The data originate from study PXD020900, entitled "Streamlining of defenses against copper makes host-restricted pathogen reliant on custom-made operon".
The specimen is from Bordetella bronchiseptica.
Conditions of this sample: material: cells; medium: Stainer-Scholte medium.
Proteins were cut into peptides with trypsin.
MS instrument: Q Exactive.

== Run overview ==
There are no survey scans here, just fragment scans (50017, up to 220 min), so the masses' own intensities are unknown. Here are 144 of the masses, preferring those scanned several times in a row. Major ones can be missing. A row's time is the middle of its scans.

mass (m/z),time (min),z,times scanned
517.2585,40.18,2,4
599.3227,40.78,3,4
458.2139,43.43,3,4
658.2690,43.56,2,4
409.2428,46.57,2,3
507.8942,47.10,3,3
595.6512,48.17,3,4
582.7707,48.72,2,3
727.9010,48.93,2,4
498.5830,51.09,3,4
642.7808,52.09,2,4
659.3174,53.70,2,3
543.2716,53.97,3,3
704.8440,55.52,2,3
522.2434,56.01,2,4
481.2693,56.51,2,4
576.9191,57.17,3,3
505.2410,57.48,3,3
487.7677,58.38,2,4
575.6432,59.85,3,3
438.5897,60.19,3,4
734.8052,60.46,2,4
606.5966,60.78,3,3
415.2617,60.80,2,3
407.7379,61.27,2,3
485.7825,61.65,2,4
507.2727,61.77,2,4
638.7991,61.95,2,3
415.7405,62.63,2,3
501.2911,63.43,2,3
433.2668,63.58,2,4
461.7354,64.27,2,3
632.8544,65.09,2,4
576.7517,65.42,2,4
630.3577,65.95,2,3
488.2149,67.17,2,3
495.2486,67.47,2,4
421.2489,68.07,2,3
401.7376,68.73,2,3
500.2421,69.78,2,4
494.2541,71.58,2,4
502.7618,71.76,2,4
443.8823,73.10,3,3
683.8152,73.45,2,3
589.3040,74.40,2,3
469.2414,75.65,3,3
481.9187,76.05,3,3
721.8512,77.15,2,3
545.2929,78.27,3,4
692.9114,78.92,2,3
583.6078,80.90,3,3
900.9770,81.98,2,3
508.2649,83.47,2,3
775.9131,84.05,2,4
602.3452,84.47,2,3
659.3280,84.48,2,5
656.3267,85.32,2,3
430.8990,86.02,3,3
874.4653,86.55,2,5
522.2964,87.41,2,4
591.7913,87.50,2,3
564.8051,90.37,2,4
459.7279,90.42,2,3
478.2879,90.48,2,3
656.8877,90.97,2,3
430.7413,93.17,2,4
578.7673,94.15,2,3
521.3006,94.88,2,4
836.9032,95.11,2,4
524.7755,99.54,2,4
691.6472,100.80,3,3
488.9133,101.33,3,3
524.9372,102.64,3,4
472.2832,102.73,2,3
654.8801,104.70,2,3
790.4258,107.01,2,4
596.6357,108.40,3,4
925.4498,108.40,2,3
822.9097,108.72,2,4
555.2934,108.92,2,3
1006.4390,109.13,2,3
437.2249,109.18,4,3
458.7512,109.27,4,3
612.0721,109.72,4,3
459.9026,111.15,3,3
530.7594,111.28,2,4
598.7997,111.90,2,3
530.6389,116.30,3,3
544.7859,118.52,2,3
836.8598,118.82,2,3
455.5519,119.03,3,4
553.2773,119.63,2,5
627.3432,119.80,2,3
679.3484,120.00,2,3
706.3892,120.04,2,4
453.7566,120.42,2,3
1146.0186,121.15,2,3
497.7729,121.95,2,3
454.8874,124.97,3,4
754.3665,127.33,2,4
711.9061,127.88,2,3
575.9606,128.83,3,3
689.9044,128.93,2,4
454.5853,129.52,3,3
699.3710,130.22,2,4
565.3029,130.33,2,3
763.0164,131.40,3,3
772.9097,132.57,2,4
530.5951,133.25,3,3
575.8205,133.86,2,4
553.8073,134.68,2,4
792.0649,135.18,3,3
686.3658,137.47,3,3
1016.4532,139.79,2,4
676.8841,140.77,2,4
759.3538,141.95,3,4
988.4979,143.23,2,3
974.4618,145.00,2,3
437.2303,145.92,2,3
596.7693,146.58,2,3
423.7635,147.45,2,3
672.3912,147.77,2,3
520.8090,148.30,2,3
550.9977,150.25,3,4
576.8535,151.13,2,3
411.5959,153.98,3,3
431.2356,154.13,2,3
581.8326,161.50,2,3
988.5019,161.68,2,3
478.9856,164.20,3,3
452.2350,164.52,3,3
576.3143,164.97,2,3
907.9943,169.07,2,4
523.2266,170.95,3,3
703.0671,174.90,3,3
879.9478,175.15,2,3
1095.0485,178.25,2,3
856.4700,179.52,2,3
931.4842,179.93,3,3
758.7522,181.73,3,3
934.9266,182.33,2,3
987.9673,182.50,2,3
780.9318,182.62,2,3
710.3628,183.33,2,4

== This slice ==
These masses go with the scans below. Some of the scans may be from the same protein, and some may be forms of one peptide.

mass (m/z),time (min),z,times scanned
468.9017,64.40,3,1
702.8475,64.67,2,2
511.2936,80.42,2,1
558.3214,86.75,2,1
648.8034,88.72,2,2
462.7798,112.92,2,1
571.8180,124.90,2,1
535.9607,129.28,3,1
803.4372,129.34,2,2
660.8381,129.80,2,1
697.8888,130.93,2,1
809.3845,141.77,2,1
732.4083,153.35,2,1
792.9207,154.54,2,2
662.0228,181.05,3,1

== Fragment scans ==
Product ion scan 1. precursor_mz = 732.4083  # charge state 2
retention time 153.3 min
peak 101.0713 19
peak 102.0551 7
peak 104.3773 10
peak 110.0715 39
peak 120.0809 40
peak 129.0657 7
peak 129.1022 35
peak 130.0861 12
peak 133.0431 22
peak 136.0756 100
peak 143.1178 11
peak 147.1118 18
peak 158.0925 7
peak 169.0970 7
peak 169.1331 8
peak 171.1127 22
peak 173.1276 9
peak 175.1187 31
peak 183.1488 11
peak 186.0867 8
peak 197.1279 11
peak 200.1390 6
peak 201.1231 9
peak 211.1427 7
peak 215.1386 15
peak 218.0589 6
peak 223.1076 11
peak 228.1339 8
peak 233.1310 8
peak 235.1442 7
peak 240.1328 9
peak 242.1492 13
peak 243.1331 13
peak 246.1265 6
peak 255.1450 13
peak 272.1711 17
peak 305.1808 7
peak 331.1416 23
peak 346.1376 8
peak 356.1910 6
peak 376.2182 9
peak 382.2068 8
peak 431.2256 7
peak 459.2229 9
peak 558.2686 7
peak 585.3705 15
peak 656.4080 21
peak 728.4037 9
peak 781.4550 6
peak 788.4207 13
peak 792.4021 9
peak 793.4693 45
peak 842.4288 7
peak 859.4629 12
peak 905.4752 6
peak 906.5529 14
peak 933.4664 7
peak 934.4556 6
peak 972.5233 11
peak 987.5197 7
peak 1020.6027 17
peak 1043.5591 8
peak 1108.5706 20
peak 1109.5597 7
Explained peaks:
- 175.1187: y1 +R
- 272.1711: y2 +P
- 585.3705: y5 +SLL
- 656.4080: y6 +A
- 793.4693: y7 +H
- 906.5529: y8 +I
- 1020.6027: y9 +N
- 171.1127: b2 +LG
- 331.1416: b3 +C(+57.02)
- 558.2686: b5 +LN
- 158.0925: y1-17
- 255.1450: y2-17
- 431.2256: b8-18^2
- 143.1178: a2
- 110.0715: imm H
- 133.0431: imm C(cam)
Top candidate: LGC(+57.02)LNIHASLLPR (confidence 99%)
From: Methionyl-tRNA formyltransferase (fmt, Q7WQS8)

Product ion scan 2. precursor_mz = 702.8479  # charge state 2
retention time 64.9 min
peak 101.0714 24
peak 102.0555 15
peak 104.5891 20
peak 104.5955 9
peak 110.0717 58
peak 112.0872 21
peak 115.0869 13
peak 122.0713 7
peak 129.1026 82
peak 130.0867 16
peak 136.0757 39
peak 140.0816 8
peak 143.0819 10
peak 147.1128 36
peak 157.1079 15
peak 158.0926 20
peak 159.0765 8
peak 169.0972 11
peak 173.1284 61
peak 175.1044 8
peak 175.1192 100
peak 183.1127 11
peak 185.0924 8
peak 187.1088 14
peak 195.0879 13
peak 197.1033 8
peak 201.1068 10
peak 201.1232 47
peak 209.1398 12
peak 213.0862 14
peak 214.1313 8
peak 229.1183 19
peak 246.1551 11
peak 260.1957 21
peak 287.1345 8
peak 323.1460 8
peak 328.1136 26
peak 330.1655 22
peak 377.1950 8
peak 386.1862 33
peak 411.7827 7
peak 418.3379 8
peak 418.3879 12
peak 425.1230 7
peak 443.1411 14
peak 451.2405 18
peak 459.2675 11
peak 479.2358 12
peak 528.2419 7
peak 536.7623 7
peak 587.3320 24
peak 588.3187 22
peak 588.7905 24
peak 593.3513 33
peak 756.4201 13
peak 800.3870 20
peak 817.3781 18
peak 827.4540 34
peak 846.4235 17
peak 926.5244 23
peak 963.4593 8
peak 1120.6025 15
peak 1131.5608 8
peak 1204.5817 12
Explained peaks:
- 175.1192: y1 +R
- 246.1551: y2 +A
- 459.2675: y5 +AAA
- 588.3187: y6 +E
- 800.3870: y8 +PD
- 963.4593: y9 +Y
- 588.7905: y11^2 +GR
- 229.1183: b2 +LD
- 817.3781: b7
- 157.1079: y1-18
- 158.0926: y1-17
- 201.1232: a2
- 377.1950: internal-GRY
- 102.0555: imm E
- 112.0872: imm R-17
- 136.0757: imm Y
Top candidate: LDGRYPDEAAAAR (confidence 99%)
From: Methionyl-tRNA formyltransferase (fmt, Q7WQS8)
Looks chimeric with: GVQGHVAYPHLAR, charge 2, m/z 702.88; its peaks: b5 479.2358, y5 593.3513, y6 756.4201, y7 827.4540, y8 926.5244, y10 1120.6025

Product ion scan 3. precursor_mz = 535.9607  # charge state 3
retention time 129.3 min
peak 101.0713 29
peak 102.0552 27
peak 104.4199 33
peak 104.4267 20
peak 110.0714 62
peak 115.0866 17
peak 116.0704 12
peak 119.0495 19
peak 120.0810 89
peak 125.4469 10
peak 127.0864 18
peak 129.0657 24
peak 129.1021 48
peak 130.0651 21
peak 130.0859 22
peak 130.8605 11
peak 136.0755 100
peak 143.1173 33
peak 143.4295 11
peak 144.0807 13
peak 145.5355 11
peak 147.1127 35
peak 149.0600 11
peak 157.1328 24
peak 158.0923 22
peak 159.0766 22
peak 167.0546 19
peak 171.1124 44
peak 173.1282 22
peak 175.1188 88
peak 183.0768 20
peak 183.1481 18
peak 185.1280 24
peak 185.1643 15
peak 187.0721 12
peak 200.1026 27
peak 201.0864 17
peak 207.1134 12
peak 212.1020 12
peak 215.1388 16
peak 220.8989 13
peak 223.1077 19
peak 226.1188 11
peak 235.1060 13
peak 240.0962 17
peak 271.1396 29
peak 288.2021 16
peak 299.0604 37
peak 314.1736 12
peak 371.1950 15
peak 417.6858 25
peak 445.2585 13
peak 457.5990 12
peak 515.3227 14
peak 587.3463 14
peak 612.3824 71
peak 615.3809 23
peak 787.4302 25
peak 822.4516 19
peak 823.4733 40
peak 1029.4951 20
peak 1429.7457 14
Explained peaks:
- 175.1188: y1 +R
- 288.2021: y2 +L
- 612.3824: y6
- 823.4733: y9 +GGP
- 200.1026: b2 +AQ
- 271.1396: b3 +A
- 158.0923: y1-17
- 183.0768: b2-17
- 212.1020: internal-GGP
- 226.1188: internal-PGA
- 371.1950: internal-LEQ
- 101.0713: imm Q
- 102.0552: imm E
Top candidate: AQALEQAAGGPPGAVLR (confidence 90%)
From: Methionyl-tRNA formyltransferase (fmt, Q7WQS8)

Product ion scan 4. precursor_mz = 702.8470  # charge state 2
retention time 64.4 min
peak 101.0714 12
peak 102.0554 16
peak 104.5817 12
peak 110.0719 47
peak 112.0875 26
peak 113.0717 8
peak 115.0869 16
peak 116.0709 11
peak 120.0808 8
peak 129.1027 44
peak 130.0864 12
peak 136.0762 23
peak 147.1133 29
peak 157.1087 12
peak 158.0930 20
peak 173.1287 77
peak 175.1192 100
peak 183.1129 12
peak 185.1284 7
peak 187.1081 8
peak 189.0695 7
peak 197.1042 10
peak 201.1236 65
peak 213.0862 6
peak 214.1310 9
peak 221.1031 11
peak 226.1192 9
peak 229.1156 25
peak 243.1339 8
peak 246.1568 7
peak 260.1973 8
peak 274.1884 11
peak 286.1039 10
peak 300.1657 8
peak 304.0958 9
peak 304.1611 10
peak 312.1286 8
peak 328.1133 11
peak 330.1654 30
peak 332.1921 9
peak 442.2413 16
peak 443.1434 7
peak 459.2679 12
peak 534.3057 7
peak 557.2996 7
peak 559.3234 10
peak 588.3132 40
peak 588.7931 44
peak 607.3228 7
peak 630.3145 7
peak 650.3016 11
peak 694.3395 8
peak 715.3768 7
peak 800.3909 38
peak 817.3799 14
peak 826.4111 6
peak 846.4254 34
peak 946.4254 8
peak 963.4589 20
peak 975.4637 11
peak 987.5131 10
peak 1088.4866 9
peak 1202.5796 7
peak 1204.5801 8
Same precursor as scan 2. Recurring here: that scan's b7, y1, y2, y5, y6, y8, y9 and y11^2.
Explained peaks:
- 175.1192: y1 +R
- 246.1568: y2 +A
- 459.2679: y5 +AAA
- 588.3132: y6 +E
- 800.3909: y8 +PD
- 963.4589: y9 +Y
- 588.7931: y11^2 +GR
- 229.1156: b2 +LD
- 442.2413: b4 +GR
- 817.3799: b7 +YPD
- 946.4254: b8 +E
- 157.1087: y1-18
- 158.0930: y1-17
- 300.1657: y3-17
- 201.1236: a2
- 694.3395: precursor-17^2
- 213.0862: internal-PD
- 214.1310: internal-GR
- 102.0554: imm E
- 112.0875: imm R-17
- 136.0762: imm Y
Top candidate: LDGRYPDEAAAAR (confidence 99%)
From: Methionyl-tRNA formyltransferase (fmt, Q7WQS8)

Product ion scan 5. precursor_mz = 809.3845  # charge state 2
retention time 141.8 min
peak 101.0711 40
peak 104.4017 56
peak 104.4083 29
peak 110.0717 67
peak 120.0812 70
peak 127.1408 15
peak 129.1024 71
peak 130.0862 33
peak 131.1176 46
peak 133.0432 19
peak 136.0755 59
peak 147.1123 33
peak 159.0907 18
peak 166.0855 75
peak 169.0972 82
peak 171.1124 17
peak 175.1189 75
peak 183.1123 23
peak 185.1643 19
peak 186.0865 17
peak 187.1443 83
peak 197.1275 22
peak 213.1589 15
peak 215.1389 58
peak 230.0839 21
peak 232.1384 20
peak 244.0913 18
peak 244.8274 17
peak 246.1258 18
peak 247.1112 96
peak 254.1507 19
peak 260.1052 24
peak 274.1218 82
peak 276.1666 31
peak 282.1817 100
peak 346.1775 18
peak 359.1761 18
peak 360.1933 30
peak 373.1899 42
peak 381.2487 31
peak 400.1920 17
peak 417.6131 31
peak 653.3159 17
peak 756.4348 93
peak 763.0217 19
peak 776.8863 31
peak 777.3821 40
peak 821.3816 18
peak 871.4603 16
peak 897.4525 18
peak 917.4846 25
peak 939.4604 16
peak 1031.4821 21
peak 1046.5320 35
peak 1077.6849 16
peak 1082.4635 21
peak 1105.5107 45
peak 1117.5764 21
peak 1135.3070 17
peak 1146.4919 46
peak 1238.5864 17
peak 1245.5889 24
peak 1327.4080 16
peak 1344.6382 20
Explained peaks:
- 175.1189: y1 +R
- 756.4348: y7
- 871.4603: y8 +D
- 1031.4821: y9 +C(+57.02)
- 1245.5889: y11 +VD
- 274.1218: b2 +IC(+57.02)
- 373.1899: b3 +V
- 246.1258: a2
- 101.0711: imm Q
- 133.0432: imm C(cam)
Top candidate: IC(+57.02)VVDC(+57.02)DPATQIAR (confidence 90%)
From: Dephospho-CoA kinase (coaE, Q7WF46)

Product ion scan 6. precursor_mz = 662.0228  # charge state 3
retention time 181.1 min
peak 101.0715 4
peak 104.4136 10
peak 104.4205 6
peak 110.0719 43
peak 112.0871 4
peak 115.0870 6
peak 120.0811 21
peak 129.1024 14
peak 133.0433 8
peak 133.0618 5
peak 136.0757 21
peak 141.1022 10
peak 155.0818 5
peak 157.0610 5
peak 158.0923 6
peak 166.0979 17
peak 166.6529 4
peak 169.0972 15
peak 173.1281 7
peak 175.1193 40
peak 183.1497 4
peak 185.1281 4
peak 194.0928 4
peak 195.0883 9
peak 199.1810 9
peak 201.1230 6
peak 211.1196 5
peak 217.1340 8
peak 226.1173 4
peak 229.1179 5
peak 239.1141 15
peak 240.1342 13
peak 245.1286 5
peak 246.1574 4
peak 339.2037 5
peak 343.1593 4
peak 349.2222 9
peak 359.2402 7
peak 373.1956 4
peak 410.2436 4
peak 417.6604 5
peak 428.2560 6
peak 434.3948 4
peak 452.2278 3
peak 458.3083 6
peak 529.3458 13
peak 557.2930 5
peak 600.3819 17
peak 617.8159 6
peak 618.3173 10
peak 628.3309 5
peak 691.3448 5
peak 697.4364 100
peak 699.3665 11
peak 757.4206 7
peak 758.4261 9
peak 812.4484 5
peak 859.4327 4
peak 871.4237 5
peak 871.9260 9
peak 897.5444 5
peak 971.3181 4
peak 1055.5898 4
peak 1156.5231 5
Explained peaks:
- 175.1193: y1 +R
- 246.1574: y2 +A
- 359.2402: y3 +L
- 458.3083: y4 +V
- 529.3458: y5 +A
- 600.3819: y6 +A
- 697.4364: y7 +P
- 349.2222: y7^2
- 897.5444: y9 +SL
- 229.1179: b2 +LD
- 428.2560: b4 +KA
- 557.2930: b5 +E
- 628.3309: b6 +A
- 699.3665: b7 +A
- 812.4484: b8 +L
- 158.0923: y1-17
- 339.2037: b3-18
- 410.2436: b4-18
- 1156.5231: b11-18
- 201.1230: a2
- 141.1022: internal-PA-28
- 169.0972: internal-PA
- 185.1281: internal-AL
- 240.1342: internal-PAA
- 343.1593: internal-AEAA
- 112.0871: imm R-17
- 133.0433: imm C(cam)
Top candidate: LDKAEAALDC(+57.02)SLPAAVLAR (confidence 99%)
From: Methionyl-tRNA formyltransferase (fmt, Q7WQS8)

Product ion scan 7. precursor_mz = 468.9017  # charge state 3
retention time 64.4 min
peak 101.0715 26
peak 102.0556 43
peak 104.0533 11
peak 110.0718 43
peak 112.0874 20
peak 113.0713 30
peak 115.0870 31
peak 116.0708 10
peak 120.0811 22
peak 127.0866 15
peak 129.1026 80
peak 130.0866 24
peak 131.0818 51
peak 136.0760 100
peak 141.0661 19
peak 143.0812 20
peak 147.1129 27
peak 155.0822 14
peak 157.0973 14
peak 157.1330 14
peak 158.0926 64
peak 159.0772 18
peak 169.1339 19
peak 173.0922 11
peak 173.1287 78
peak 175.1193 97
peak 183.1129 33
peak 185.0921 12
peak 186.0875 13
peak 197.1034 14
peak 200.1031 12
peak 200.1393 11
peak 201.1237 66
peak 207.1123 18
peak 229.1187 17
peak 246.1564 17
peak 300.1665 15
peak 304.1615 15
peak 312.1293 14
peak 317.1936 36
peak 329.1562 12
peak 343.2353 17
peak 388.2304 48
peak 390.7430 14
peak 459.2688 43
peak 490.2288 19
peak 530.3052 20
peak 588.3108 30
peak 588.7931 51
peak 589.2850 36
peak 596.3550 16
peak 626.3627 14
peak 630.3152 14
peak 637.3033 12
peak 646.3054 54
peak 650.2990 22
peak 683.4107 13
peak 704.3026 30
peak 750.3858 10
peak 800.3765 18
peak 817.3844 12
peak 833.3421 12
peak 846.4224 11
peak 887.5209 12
Same neutral mass as scan 2, at another charge. The peaks in common include scan 2's b2, b7, y1, y2, y5, y6 and y11^2.
Explained peaks:
- 175.1193: y1 +R
- 246.1564: y2 +A
- 317.1936: y3 +A
- 388.2304: y4 +A
- 459.2688: y5 +A
- 588.3108: y6 +E
- 588.7931: y11^2
- 646.3054: y12^2 +D
- 229.1187: b2 +LD
- 817.3844: b7
- 158.0926: y1-17
- 300.1665: y3-17
- 637.3033: y12-18^2
- 201.1237: a2
- 329.1562: internal-DGR
- 102.0556: imm E
- 112.0874: imm R-17
- 136.0760: imm Y
Top candidate: LDGRYPDEAAAAR (confidence 99%)
From: Methionyl-tRNA formyltransferase (fmt, Q7WQS8)

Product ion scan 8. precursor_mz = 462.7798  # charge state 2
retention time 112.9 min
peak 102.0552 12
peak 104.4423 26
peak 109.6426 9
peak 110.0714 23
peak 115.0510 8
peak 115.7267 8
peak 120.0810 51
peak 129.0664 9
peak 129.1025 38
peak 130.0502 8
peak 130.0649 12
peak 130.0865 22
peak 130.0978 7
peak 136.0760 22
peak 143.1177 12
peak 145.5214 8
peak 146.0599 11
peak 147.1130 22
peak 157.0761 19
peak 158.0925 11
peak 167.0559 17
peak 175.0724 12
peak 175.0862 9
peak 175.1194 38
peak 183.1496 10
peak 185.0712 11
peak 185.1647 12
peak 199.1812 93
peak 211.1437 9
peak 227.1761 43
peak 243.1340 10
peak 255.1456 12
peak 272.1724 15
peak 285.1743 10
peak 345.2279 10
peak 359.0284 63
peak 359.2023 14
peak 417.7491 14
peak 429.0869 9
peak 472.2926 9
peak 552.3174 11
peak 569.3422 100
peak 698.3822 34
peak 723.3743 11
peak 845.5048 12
Explained peaks:
- 175.1194: y1 +R
- 272.1724: y2 +P
- 359.2023: y3 +S
- 472.2926: y4 +L
- 569.3422: y5 +P
- 285.1743: y5^2
- 698.3822: y6 +E
- 227.1761: b2 +LL
- 158.0925: y1-17
- 255.1456: y2-17
- 552.3174: y5-17
- 199.1812: a2
- 183.1496: internal-PL-28
- 211.1437: internal-PL
- 243.1340: internal-LE
- 102.0552: imm E
Top candidate: LLEPLSPR (confidence 99%)
From: MarR family protein (L490_5121, A0ABR4REW0)

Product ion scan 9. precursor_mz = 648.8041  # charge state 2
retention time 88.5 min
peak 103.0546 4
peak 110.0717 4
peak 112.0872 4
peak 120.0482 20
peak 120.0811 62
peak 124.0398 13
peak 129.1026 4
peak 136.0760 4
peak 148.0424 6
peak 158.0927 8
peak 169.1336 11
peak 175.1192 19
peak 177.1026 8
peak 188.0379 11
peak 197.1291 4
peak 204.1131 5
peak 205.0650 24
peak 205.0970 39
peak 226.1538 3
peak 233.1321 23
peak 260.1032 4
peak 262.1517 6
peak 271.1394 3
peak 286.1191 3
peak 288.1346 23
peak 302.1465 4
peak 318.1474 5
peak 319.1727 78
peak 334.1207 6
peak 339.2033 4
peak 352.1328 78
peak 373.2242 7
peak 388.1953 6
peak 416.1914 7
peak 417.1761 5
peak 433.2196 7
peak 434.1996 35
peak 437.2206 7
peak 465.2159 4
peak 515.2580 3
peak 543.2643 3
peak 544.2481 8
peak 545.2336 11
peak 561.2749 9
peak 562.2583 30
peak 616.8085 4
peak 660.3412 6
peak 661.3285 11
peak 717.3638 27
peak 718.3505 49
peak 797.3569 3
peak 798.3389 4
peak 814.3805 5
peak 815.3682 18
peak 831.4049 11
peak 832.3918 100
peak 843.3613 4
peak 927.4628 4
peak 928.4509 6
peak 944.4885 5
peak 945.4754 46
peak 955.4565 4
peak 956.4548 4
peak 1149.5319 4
Explained peaks: none made
Top candidate: no confident match

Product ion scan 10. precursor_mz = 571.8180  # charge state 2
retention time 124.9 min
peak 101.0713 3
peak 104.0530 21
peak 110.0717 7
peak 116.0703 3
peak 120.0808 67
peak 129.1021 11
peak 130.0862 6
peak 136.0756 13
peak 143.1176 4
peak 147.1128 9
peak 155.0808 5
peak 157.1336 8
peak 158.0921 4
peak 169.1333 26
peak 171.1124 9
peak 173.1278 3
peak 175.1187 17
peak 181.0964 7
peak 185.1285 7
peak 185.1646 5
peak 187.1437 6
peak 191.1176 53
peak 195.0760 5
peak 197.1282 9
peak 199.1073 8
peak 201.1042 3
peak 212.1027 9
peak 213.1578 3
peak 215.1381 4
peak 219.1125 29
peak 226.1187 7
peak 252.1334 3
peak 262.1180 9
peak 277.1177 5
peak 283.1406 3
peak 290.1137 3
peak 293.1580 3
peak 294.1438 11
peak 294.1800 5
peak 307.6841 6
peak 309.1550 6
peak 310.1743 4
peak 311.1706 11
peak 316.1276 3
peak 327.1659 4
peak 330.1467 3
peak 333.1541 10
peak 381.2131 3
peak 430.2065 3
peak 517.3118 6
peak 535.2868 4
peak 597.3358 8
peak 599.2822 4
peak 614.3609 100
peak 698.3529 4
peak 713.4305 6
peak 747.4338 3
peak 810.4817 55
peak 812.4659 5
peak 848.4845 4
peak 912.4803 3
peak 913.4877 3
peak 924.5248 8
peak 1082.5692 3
Explained peaks:
- 175.1187: y1 +R
- 517.3118: y5
- 614.3609: y6 +P
- 307.6841: y6^2
- 713.4305: y7 +V
- 810.4817: y8 +P
- 924.5248: y9 +N
- 219.1125: b2 +AF
- 333.1541: b3 +N
- 430.2065: b4 +P
- 158.0921: y1-17
- 597.3358: y6-17
- 201.1042: b2-18
- 316.1276: b3-17
- 191.1176: a2
- 155.0808: internal-PG
- 169.1333: internal-PV-28
- 187.1437: internal-TI-28
- 197.1282: internal-PV
- 212.1027: internal-NP
- 215.1381: internal-TI
- 226.1187: internal-PGA
- 262.1180: internal-FN
- 294.1800: internal-PVP
- 311.1706: internal-NPV
- 327.1659: internal-PGAT
- 120.0808: imm F
Top candidate: AFNPVPGATIR (confidence 99%)
From: Methionyl-tRNA formyltransferase (fmt, Q7WQS8)
Looks chimeric with: MPTLVAM(+15.99)AYK, charge 2, m/z 570.79; its peaks: y1 147.1128, y2 310.1743, b3 330.1467, y3 381.2131, y5 599.2822, y6 698.3529, y8 912.4803

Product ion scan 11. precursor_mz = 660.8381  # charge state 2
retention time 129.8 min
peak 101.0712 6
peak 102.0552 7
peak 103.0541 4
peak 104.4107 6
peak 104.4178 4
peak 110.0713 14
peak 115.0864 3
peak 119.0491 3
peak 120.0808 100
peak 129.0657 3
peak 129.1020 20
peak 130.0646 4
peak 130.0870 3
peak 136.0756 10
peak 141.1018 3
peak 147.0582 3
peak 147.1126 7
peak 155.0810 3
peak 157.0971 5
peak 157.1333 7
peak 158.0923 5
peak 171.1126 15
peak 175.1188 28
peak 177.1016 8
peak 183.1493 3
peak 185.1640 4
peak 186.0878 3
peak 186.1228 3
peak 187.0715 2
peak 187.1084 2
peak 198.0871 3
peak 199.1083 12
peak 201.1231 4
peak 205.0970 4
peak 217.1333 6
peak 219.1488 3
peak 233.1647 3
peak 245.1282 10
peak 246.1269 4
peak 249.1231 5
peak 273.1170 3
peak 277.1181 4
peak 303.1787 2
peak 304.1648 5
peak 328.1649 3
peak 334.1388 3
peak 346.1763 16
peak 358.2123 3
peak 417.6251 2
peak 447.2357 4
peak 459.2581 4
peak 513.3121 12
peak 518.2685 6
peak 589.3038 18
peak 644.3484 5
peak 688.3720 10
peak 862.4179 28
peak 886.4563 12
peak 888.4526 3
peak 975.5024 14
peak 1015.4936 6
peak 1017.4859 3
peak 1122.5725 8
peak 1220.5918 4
Explained peaks: none made
Top candidate: unassigned

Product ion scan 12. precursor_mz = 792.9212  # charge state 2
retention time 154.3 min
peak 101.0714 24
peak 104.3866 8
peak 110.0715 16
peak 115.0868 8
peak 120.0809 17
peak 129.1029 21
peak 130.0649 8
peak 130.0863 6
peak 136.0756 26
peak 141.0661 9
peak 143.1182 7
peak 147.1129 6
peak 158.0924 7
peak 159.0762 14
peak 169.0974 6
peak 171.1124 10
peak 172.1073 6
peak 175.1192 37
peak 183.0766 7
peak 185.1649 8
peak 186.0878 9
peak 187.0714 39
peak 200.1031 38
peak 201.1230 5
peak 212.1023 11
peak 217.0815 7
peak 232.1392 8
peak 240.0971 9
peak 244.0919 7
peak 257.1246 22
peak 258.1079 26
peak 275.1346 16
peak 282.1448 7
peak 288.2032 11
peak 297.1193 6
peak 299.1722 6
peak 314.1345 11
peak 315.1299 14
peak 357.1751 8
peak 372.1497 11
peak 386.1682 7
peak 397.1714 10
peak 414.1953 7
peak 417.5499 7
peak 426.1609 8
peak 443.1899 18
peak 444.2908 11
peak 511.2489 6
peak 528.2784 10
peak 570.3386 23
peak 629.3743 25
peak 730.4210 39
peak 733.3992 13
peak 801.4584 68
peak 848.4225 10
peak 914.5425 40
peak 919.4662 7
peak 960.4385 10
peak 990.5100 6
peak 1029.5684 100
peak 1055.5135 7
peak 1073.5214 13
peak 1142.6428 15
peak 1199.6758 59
Explained peaks:
- 175.1192: y1 +R
- 288.2032: y2 +L
- 444.2908: y4 +GV
- 629.3743: y6 +GQ
- 730.4210: y7 +T
- 801.4584: y8 +A
- 914.5425: y9 +I
- 1029.5684: y10 +D
- 1199.6758: y12 +GI
- 187.0714: b2 +AD
- 258.1079: b3 +A
- 386.1682: b4 +Q
- 443.1899: b5 +G
- 158.0924: y1-17
- 240.0971: b3-18
- 426.1609: b5-17
- 159.0762: a2
- 143.1182: internal-GI-28
- 171.1124: internal-GI
- 172.1073: internal-AQ-28
- 186.0878: internal-QG
- 200.1031: internal-AQ
- 257.1246: internal-AQG
- 299.1722: internal-QGI
- 315.1299: internal-DAQ
- 372.1497: internal-DAQG
- 414.1953: internal-QGID
- 101.0714: imm Q
Top candidate: ADAQGIDIATGQGVLR (confidence 99%)
From: Methionyl-tRNA formyltransferase (fmt, Q7WQS8)

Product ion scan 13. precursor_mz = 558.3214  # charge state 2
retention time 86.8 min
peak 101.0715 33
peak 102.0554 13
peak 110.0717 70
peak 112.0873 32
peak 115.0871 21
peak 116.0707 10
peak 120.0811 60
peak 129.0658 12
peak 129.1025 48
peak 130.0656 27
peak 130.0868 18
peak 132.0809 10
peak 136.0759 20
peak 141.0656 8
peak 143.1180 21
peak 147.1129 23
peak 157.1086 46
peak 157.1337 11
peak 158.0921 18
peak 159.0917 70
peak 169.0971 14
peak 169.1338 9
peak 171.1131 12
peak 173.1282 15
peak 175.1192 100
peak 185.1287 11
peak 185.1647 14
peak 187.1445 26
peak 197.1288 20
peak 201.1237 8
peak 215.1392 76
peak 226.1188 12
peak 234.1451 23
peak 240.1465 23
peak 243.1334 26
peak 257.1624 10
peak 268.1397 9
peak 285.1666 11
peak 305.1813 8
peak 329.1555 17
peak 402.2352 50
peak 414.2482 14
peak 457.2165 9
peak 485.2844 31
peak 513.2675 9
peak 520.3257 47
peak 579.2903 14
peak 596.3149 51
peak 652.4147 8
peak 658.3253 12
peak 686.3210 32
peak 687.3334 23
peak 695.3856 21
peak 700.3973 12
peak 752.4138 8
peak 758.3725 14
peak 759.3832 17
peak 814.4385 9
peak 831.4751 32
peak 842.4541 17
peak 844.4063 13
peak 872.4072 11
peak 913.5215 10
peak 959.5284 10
Explained peaks:
- 175.1192: y1 +R
- 520.3257: y4 +VFV
- 831.4751: y7 +PVD
- 959.5284: y8 +Q
- 285.1666: b2 +RQ
- 596.3149: b5 +PVD
- 695.3856: b6 +V
- 842.4541: b7 +F
- 157.1086: y1-18
- 158.0921: y1-17
- 257.1624: y2-17
- 268.1397: b2-17
- 579.2903: b5-17
- 101.0715: imm Q
- 112.0873: imm R-17
- 120.0811: imm F
Top candidate: RQPVDVFVR (confidence 99%)
From: Methionyl-tRNA formyltransferase (fmt, Q7WQS8)
Looks chimeric with: RGDQTQWVAVQPASK, charge 3, m/z 557.63; its peaks: y1 147.1129, y2 234.1451, y3 305.1813, b3 329.1555, y4 402.2352, b4 457.2165, b6 686.3210, y7 700.3973, b7 872.4072

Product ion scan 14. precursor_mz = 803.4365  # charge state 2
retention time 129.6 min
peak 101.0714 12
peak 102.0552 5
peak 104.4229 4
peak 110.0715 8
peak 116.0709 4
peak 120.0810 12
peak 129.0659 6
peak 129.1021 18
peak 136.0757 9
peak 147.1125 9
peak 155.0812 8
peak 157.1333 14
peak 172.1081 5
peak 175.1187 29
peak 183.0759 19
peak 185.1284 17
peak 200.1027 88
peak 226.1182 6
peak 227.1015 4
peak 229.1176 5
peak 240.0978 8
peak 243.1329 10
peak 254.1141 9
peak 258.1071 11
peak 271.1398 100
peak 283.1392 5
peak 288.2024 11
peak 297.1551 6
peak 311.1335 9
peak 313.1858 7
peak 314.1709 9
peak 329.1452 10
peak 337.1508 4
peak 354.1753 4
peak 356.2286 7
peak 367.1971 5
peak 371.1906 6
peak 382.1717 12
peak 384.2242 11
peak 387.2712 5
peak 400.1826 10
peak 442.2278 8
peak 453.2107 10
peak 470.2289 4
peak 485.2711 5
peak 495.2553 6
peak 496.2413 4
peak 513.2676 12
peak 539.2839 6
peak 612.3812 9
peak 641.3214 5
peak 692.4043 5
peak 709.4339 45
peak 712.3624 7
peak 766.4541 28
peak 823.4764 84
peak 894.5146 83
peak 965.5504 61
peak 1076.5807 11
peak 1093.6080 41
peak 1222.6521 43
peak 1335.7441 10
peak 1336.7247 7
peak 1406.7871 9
The same neutral mass as scan 3, at another charge and at about the same time. Shared peaks include that scan's b2, b3, y1, y2, y6 and y9.
Explained peaks:
- 175.1187: y1 +R
- 288.2024: y2 +L
- 387.2712: y3 +V
- 612.3812: y6 +PGA
- 709.4339: y7 +P
- 766.4541: y8 +G
- 823.4764: y9 +G
- 894.5146: y10 +A
- 965.5504: y11 +A
- 1093.6080: y12 +Q
- 1222.6521: y13 +E
- 1335.7441: y14 +L
- 200.1027: b2 +AQ
- 271.1398: b3 +A
- 384.2242: b4 +L
- 513.2676: b5 +E
- 641.3214: b6 +Q
- 712.3624: b7 +A
- 692.4043: y7-17
- 1076.5807: y12-17
- 183.0759: b2-17
- 254.1141: b3-17
- 367.1971: b4-17
- 495.2553: b5-18
- 496.2413: b5-17
- 172.1081: a2
- 356.2286: a4
- 485.2711: a5
- 129.0659: internal-AG
- 155.0812: internal-GP
- 157.1333: internal-AL-28
- 185.1284: internal-AL
- 226.1182: internal-PGA
- 240.0978: internal-EQ-18
- 243.1329: internal-LE
- 258.1071: internal-EQ
- 283.1392: internal-AGGP
- 311.1335: internal-EQA-18
- 313.1858: internal-QAL
- 314.1709: internal-ALE
- 329.1452: internal-EQA
- 371.1906: internal-LEQ
- 400.1826: internal-EQAA
- 442.2278: internal-QALE
- 101.0714: imm Q
- 102.0552: imm E
Top candidate: AQALEQAAGGPPGAVLR (confidence 99%)
From: Methionyl-tRNA formyltransferase (fmt, Q7WQS8)

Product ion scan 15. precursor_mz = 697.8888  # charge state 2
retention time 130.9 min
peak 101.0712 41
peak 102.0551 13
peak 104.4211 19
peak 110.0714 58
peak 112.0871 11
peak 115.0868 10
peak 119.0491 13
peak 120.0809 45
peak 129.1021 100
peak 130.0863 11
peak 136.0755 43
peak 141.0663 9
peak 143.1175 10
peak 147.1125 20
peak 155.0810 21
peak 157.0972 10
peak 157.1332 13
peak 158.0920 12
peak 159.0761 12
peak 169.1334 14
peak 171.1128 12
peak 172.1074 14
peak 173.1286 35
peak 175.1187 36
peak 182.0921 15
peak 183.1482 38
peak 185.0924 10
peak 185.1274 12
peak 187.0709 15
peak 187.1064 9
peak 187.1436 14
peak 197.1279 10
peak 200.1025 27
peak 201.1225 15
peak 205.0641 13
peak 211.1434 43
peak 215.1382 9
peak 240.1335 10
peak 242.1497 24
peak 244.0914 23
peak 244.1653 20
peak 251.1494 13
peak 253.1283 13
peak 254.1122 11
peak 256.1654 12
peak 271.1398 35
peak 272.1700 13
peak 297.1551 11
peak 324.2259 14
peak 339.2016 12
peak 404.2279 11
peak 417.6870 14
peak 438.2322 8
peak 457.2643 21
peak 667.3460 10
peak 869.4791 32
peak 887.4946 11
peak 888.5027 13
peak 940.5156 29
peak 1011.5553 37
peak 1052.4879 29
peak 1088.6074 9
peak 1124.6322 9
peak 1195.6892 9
Explained peaks:
- 175.1187: y1 +R
- 272.1700: y2 +P
- 869.4791: y8
- 940.5156: y9 +A
- 1011.5553: y10 +A
- 1124.6322: y11 +L
- 1195.6892: y12 +A
- 200.1025: b2 +QA
- 271.1398: b3 +A
- 158.0920: y1-17
- 182.0921: b2-18
- 253.1283: b3-18
- 254.1122: b3-17
- 438.2322: b5-17
- 101.0712: a1
- 172.1074: a2
- 242.1497: internal-AGI
- 256.1654: internal-AAL
- 297.1551: internal-AQP
- 102.0551: imm E
- 112.0871: imm R-17
Top candidate: QAALAAGIEVAQPR (confidence 99%)
From: Methionyl-tRNA formyltransferase (fmt, Q7WQS8)

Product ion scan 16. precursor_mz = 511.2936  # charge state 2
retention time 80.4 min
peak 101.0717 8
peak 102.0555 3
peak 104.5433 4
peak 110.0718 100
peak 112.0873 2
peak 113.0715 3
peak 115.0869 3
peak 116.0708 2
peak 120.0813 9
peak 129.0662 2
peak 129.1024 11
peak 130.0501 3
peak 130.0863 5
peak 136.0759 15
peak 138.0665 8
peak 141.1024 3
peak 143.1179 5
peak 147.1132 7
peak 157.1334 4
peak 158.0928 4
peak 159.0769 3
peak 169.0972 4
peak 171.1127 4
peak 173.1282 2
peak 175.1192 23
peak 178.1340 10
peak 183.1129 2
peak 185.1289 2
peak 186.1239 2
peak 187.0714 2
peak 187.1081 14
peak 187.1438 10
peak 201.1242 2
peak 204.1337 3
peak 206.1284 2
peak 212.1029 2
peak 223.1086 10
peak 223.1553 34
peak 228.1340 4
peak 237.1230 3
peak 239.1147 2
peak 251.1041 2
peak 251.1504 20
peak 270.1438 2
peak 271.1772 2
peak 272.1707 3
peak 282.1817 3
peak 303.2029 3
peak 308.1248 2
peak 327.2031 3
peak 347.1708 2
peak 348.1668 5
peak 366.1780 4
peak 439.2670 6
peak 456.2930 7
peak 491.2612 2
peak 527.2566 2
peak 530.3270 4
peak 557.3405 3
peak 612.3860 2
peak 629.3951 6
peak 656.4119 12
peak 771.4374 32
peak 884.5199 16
Explained peaks:
- 175.1192: y1 +R
- 456.2930: y4 +PAI
- 557.3405: y5 +T
- 656.4119: y6 +V
- 771.4374: y7 +D
- 884.5199: y8 +L
- 251.1504: b2 +HL
- 366.1780: b3 +D
- 158.0928: y1-17
- 271.1772: y2-17
- 439.2670: y4-17
- 348.1668: b3-18
- 223.1553: a2
- 141.1024: internal-PA-28
- 157.1334: internal-AI-28
- 169.0972: internal-PA
- 173.1282: internal-VT-28
- 183.1129: internal-VT-18
- 185.1289: internal-AI
- 201.1242: internal-VT
- 270.1438: internal-TPA
- 282.1817: internal-PAI
- 110.0718: imm H
- 112.0873: imm R-17
Top candidate: HLDVTPAIR (confidence 95%)
From: Ribosome hibernation promoting factor (raiA, A0ABR4RQ77)

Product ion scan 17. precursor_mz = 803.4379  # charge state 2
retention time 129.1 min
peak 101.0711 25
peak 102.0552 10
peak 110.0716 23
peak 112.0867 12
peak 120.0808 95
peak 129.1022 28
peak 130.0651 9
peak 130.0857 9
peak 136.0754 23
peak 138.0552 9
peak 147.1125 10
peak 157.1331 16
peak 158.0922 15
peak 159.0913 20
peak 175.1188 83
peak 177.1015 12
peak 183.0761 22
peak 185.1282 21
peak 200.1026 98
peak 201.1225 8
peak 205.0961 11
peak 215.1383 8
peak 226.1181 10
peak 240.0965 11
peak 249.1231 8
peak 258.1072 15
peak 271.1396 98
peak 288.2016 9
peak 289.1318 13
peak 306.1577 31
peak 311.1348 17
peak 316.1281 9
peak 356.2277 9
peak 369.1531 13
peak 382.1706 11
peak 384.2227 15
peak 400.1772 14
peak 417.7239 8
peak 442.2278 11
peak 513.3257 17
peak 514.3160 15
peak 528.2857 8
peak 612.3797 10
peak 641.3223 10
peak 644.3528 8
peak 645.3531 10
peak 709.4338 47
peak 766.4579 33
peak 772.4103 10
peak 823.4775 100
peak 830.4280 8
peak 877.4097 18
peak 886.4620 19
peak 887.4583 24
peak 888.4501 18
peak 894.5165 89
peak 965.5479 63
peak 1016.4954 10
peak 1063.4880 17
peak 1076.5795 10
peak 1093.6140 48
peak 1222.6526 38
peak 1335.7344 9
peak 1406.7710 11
The same neutral mass as scan 3, in a different charge state and at about the same time. The peaks in common include that scan's b2, b3, y1, y2, y6 and y9.
Explained peaks:
- 175.1188: y1 +R
- 288.2016: y2 +L
- 612.3797: y6
- 709.4338: y7 +P
- 766.4579: y8 +G
- 823.4775: y9 +G
- 894.5165: y10 +A
- 965.5479: y11 +A
- 1093.6140: y12 +Q
- 1222.6526: y13 +E
- 1335.7344: y14 +L
- 1406.7710: y15 +A
- 200.1026: b2 +AQ
- 271.1396: b3 +A
- 384.2227: b4 +L
- 641.3223: b6 +EQ
- 158.0922: y1-17
- 1076.5795: y12-17
- 183.0761: b2-17
- 356.2277: a4
- 157.1331: internal-AL-28
- 185.1282: internal-AL
- 226.1181: internal-PGA
- 240.0965: internal-EQ-18
- 258.1072: internal-EQ
- 442.2278: internal-QALE
- 101.0711: imm Q
- 102.0552: imm E
- 112.0867: imm R-17
Top candidate: AQALEQAAGGPPGAVLR (confidence 99%)
From: Methionyl-tRNA formyltransferase (fmt, Q7WQS8)

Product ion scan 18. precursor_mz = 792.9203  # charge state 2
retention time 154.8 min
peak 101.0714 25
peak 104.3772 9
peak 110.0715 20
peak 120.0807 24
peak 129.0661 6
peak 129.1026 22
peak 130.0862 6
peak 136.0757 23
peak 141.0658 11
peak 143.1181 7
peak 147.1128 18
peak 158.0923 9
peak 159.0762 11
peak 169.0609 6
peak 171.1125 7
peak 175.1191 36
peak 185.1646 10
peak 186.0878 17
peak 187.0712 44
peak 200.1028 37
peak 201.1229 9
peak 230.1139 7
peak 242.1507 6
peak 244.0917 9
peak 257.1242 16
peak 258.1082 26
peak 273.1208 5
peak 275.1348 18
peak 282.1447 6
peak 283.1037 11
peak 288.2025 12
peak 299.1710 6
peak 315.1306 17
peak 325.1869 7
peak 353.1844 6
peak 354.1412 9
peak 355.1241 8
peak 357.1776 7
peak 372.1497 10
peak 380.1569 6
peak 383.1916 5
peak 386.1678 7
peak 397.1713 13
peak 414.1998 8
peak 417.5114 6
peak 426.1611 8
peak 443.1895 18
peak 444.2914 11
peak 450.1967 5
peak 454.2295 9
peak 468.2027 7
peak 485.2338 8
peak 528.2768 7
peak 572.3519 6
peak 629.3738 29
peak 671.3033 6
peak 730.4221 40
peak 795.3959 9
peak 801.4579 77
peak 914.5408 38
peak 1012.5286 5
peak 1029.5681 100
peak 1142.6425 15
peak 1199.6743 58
Same precursor as scan 12. Recurring here: that scan's y2, y4, y6, y7, y8, y9, y10 and y12.
Explained peaks:
- 175.1191: y1 +R
- 288.2025: y2 +L
- 444.2914: y4 +GV
- 572.3519: y5 +Q
- 629.3738: y6 +G
- 730.4221: y7 +T
- 801.4579: y8 +A
- 914.5408: y9 +I
- 1029.5681: y10 +D
- 1142.6425: y11 +I
- 1199.6743: y12 +G
- 187.0712: b2 +AD
- 258.1082: b3 +A
- 386.1678: b4 +Q
- 443.1895: b5 +G
- 671.3033: b7 +ID
- 158.0923: y1-17
- 169.0609: b2-18
- 426.1611: b5-17
- 159.0762: a2
- 230.1139: a3
- 143.1181: internal-GI-28
- 171.1125: internal-GI
- 186.0878: internal-QG
- 200.1028: internal-AQ
- 257.1242: internal-AQG
- 299.1710: internal-QGI
- 315.1306: internal-DAQ
- 372.1497: internal-DAQG
- 414.1998: internal-QGID
- 101.0714: imm Q
Top candidate: ADAQGIDIATGQGVLR (confidence 99%)
From: Methionyl-tRNA formyltransferase (fmt, Q7WQS8)

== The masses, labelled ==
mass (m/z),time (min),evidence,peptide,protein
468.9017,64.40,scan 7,LDGRYPDEAAAAR,fmt
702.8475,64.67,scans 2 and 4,LDGRYPDEAAAAR,fmt
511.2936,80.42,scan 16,HLDVTPAIR,raiA
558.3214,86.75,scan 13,RQPVDVFVR,fmt
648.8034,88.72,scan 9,unknown,-
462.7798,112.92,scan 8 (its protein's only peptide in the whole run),LLEPLSPR,MarR family protein (A0ABR4REW0) (rests on one peptide)
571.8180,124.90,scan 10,AFNPVPGATIR,fmt
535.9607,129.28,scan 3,AQALEQAAGGPPGAVLR,fmt
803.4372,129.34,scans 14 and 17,AQALEQAAGGPPGAVLR,fmt
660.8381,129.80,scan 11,unknown,-
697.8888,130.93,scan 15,QAALAAGIEVAQPR,fmt
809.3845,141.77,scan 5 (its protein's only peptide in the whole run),IC(+57.02)VVDC(+57.02)DPATQIAR,coaE (rests on one peptide)
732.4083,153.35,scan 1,LGC(+57.02)LNIHASLLPR,fmt
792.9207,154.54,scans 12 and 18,ADAQGIDIATGQGVLR,fmt
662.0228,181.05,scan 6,LDKAEAALDC(+57.02)SLPAAVLAR,fmt

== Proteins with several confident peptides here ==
- Scans 1, 2, 3, 4, 6, 7, 10, 12, 13, 14, 15, 17 and 18: 8 peptides of Methionyl-tRNA formyltransferase (fmt, Q7WQS8). These scans cover residues 50-63, 67-79, 109-121, 212-230, 234-244, 257-289 and 300-308 of its 312 residues.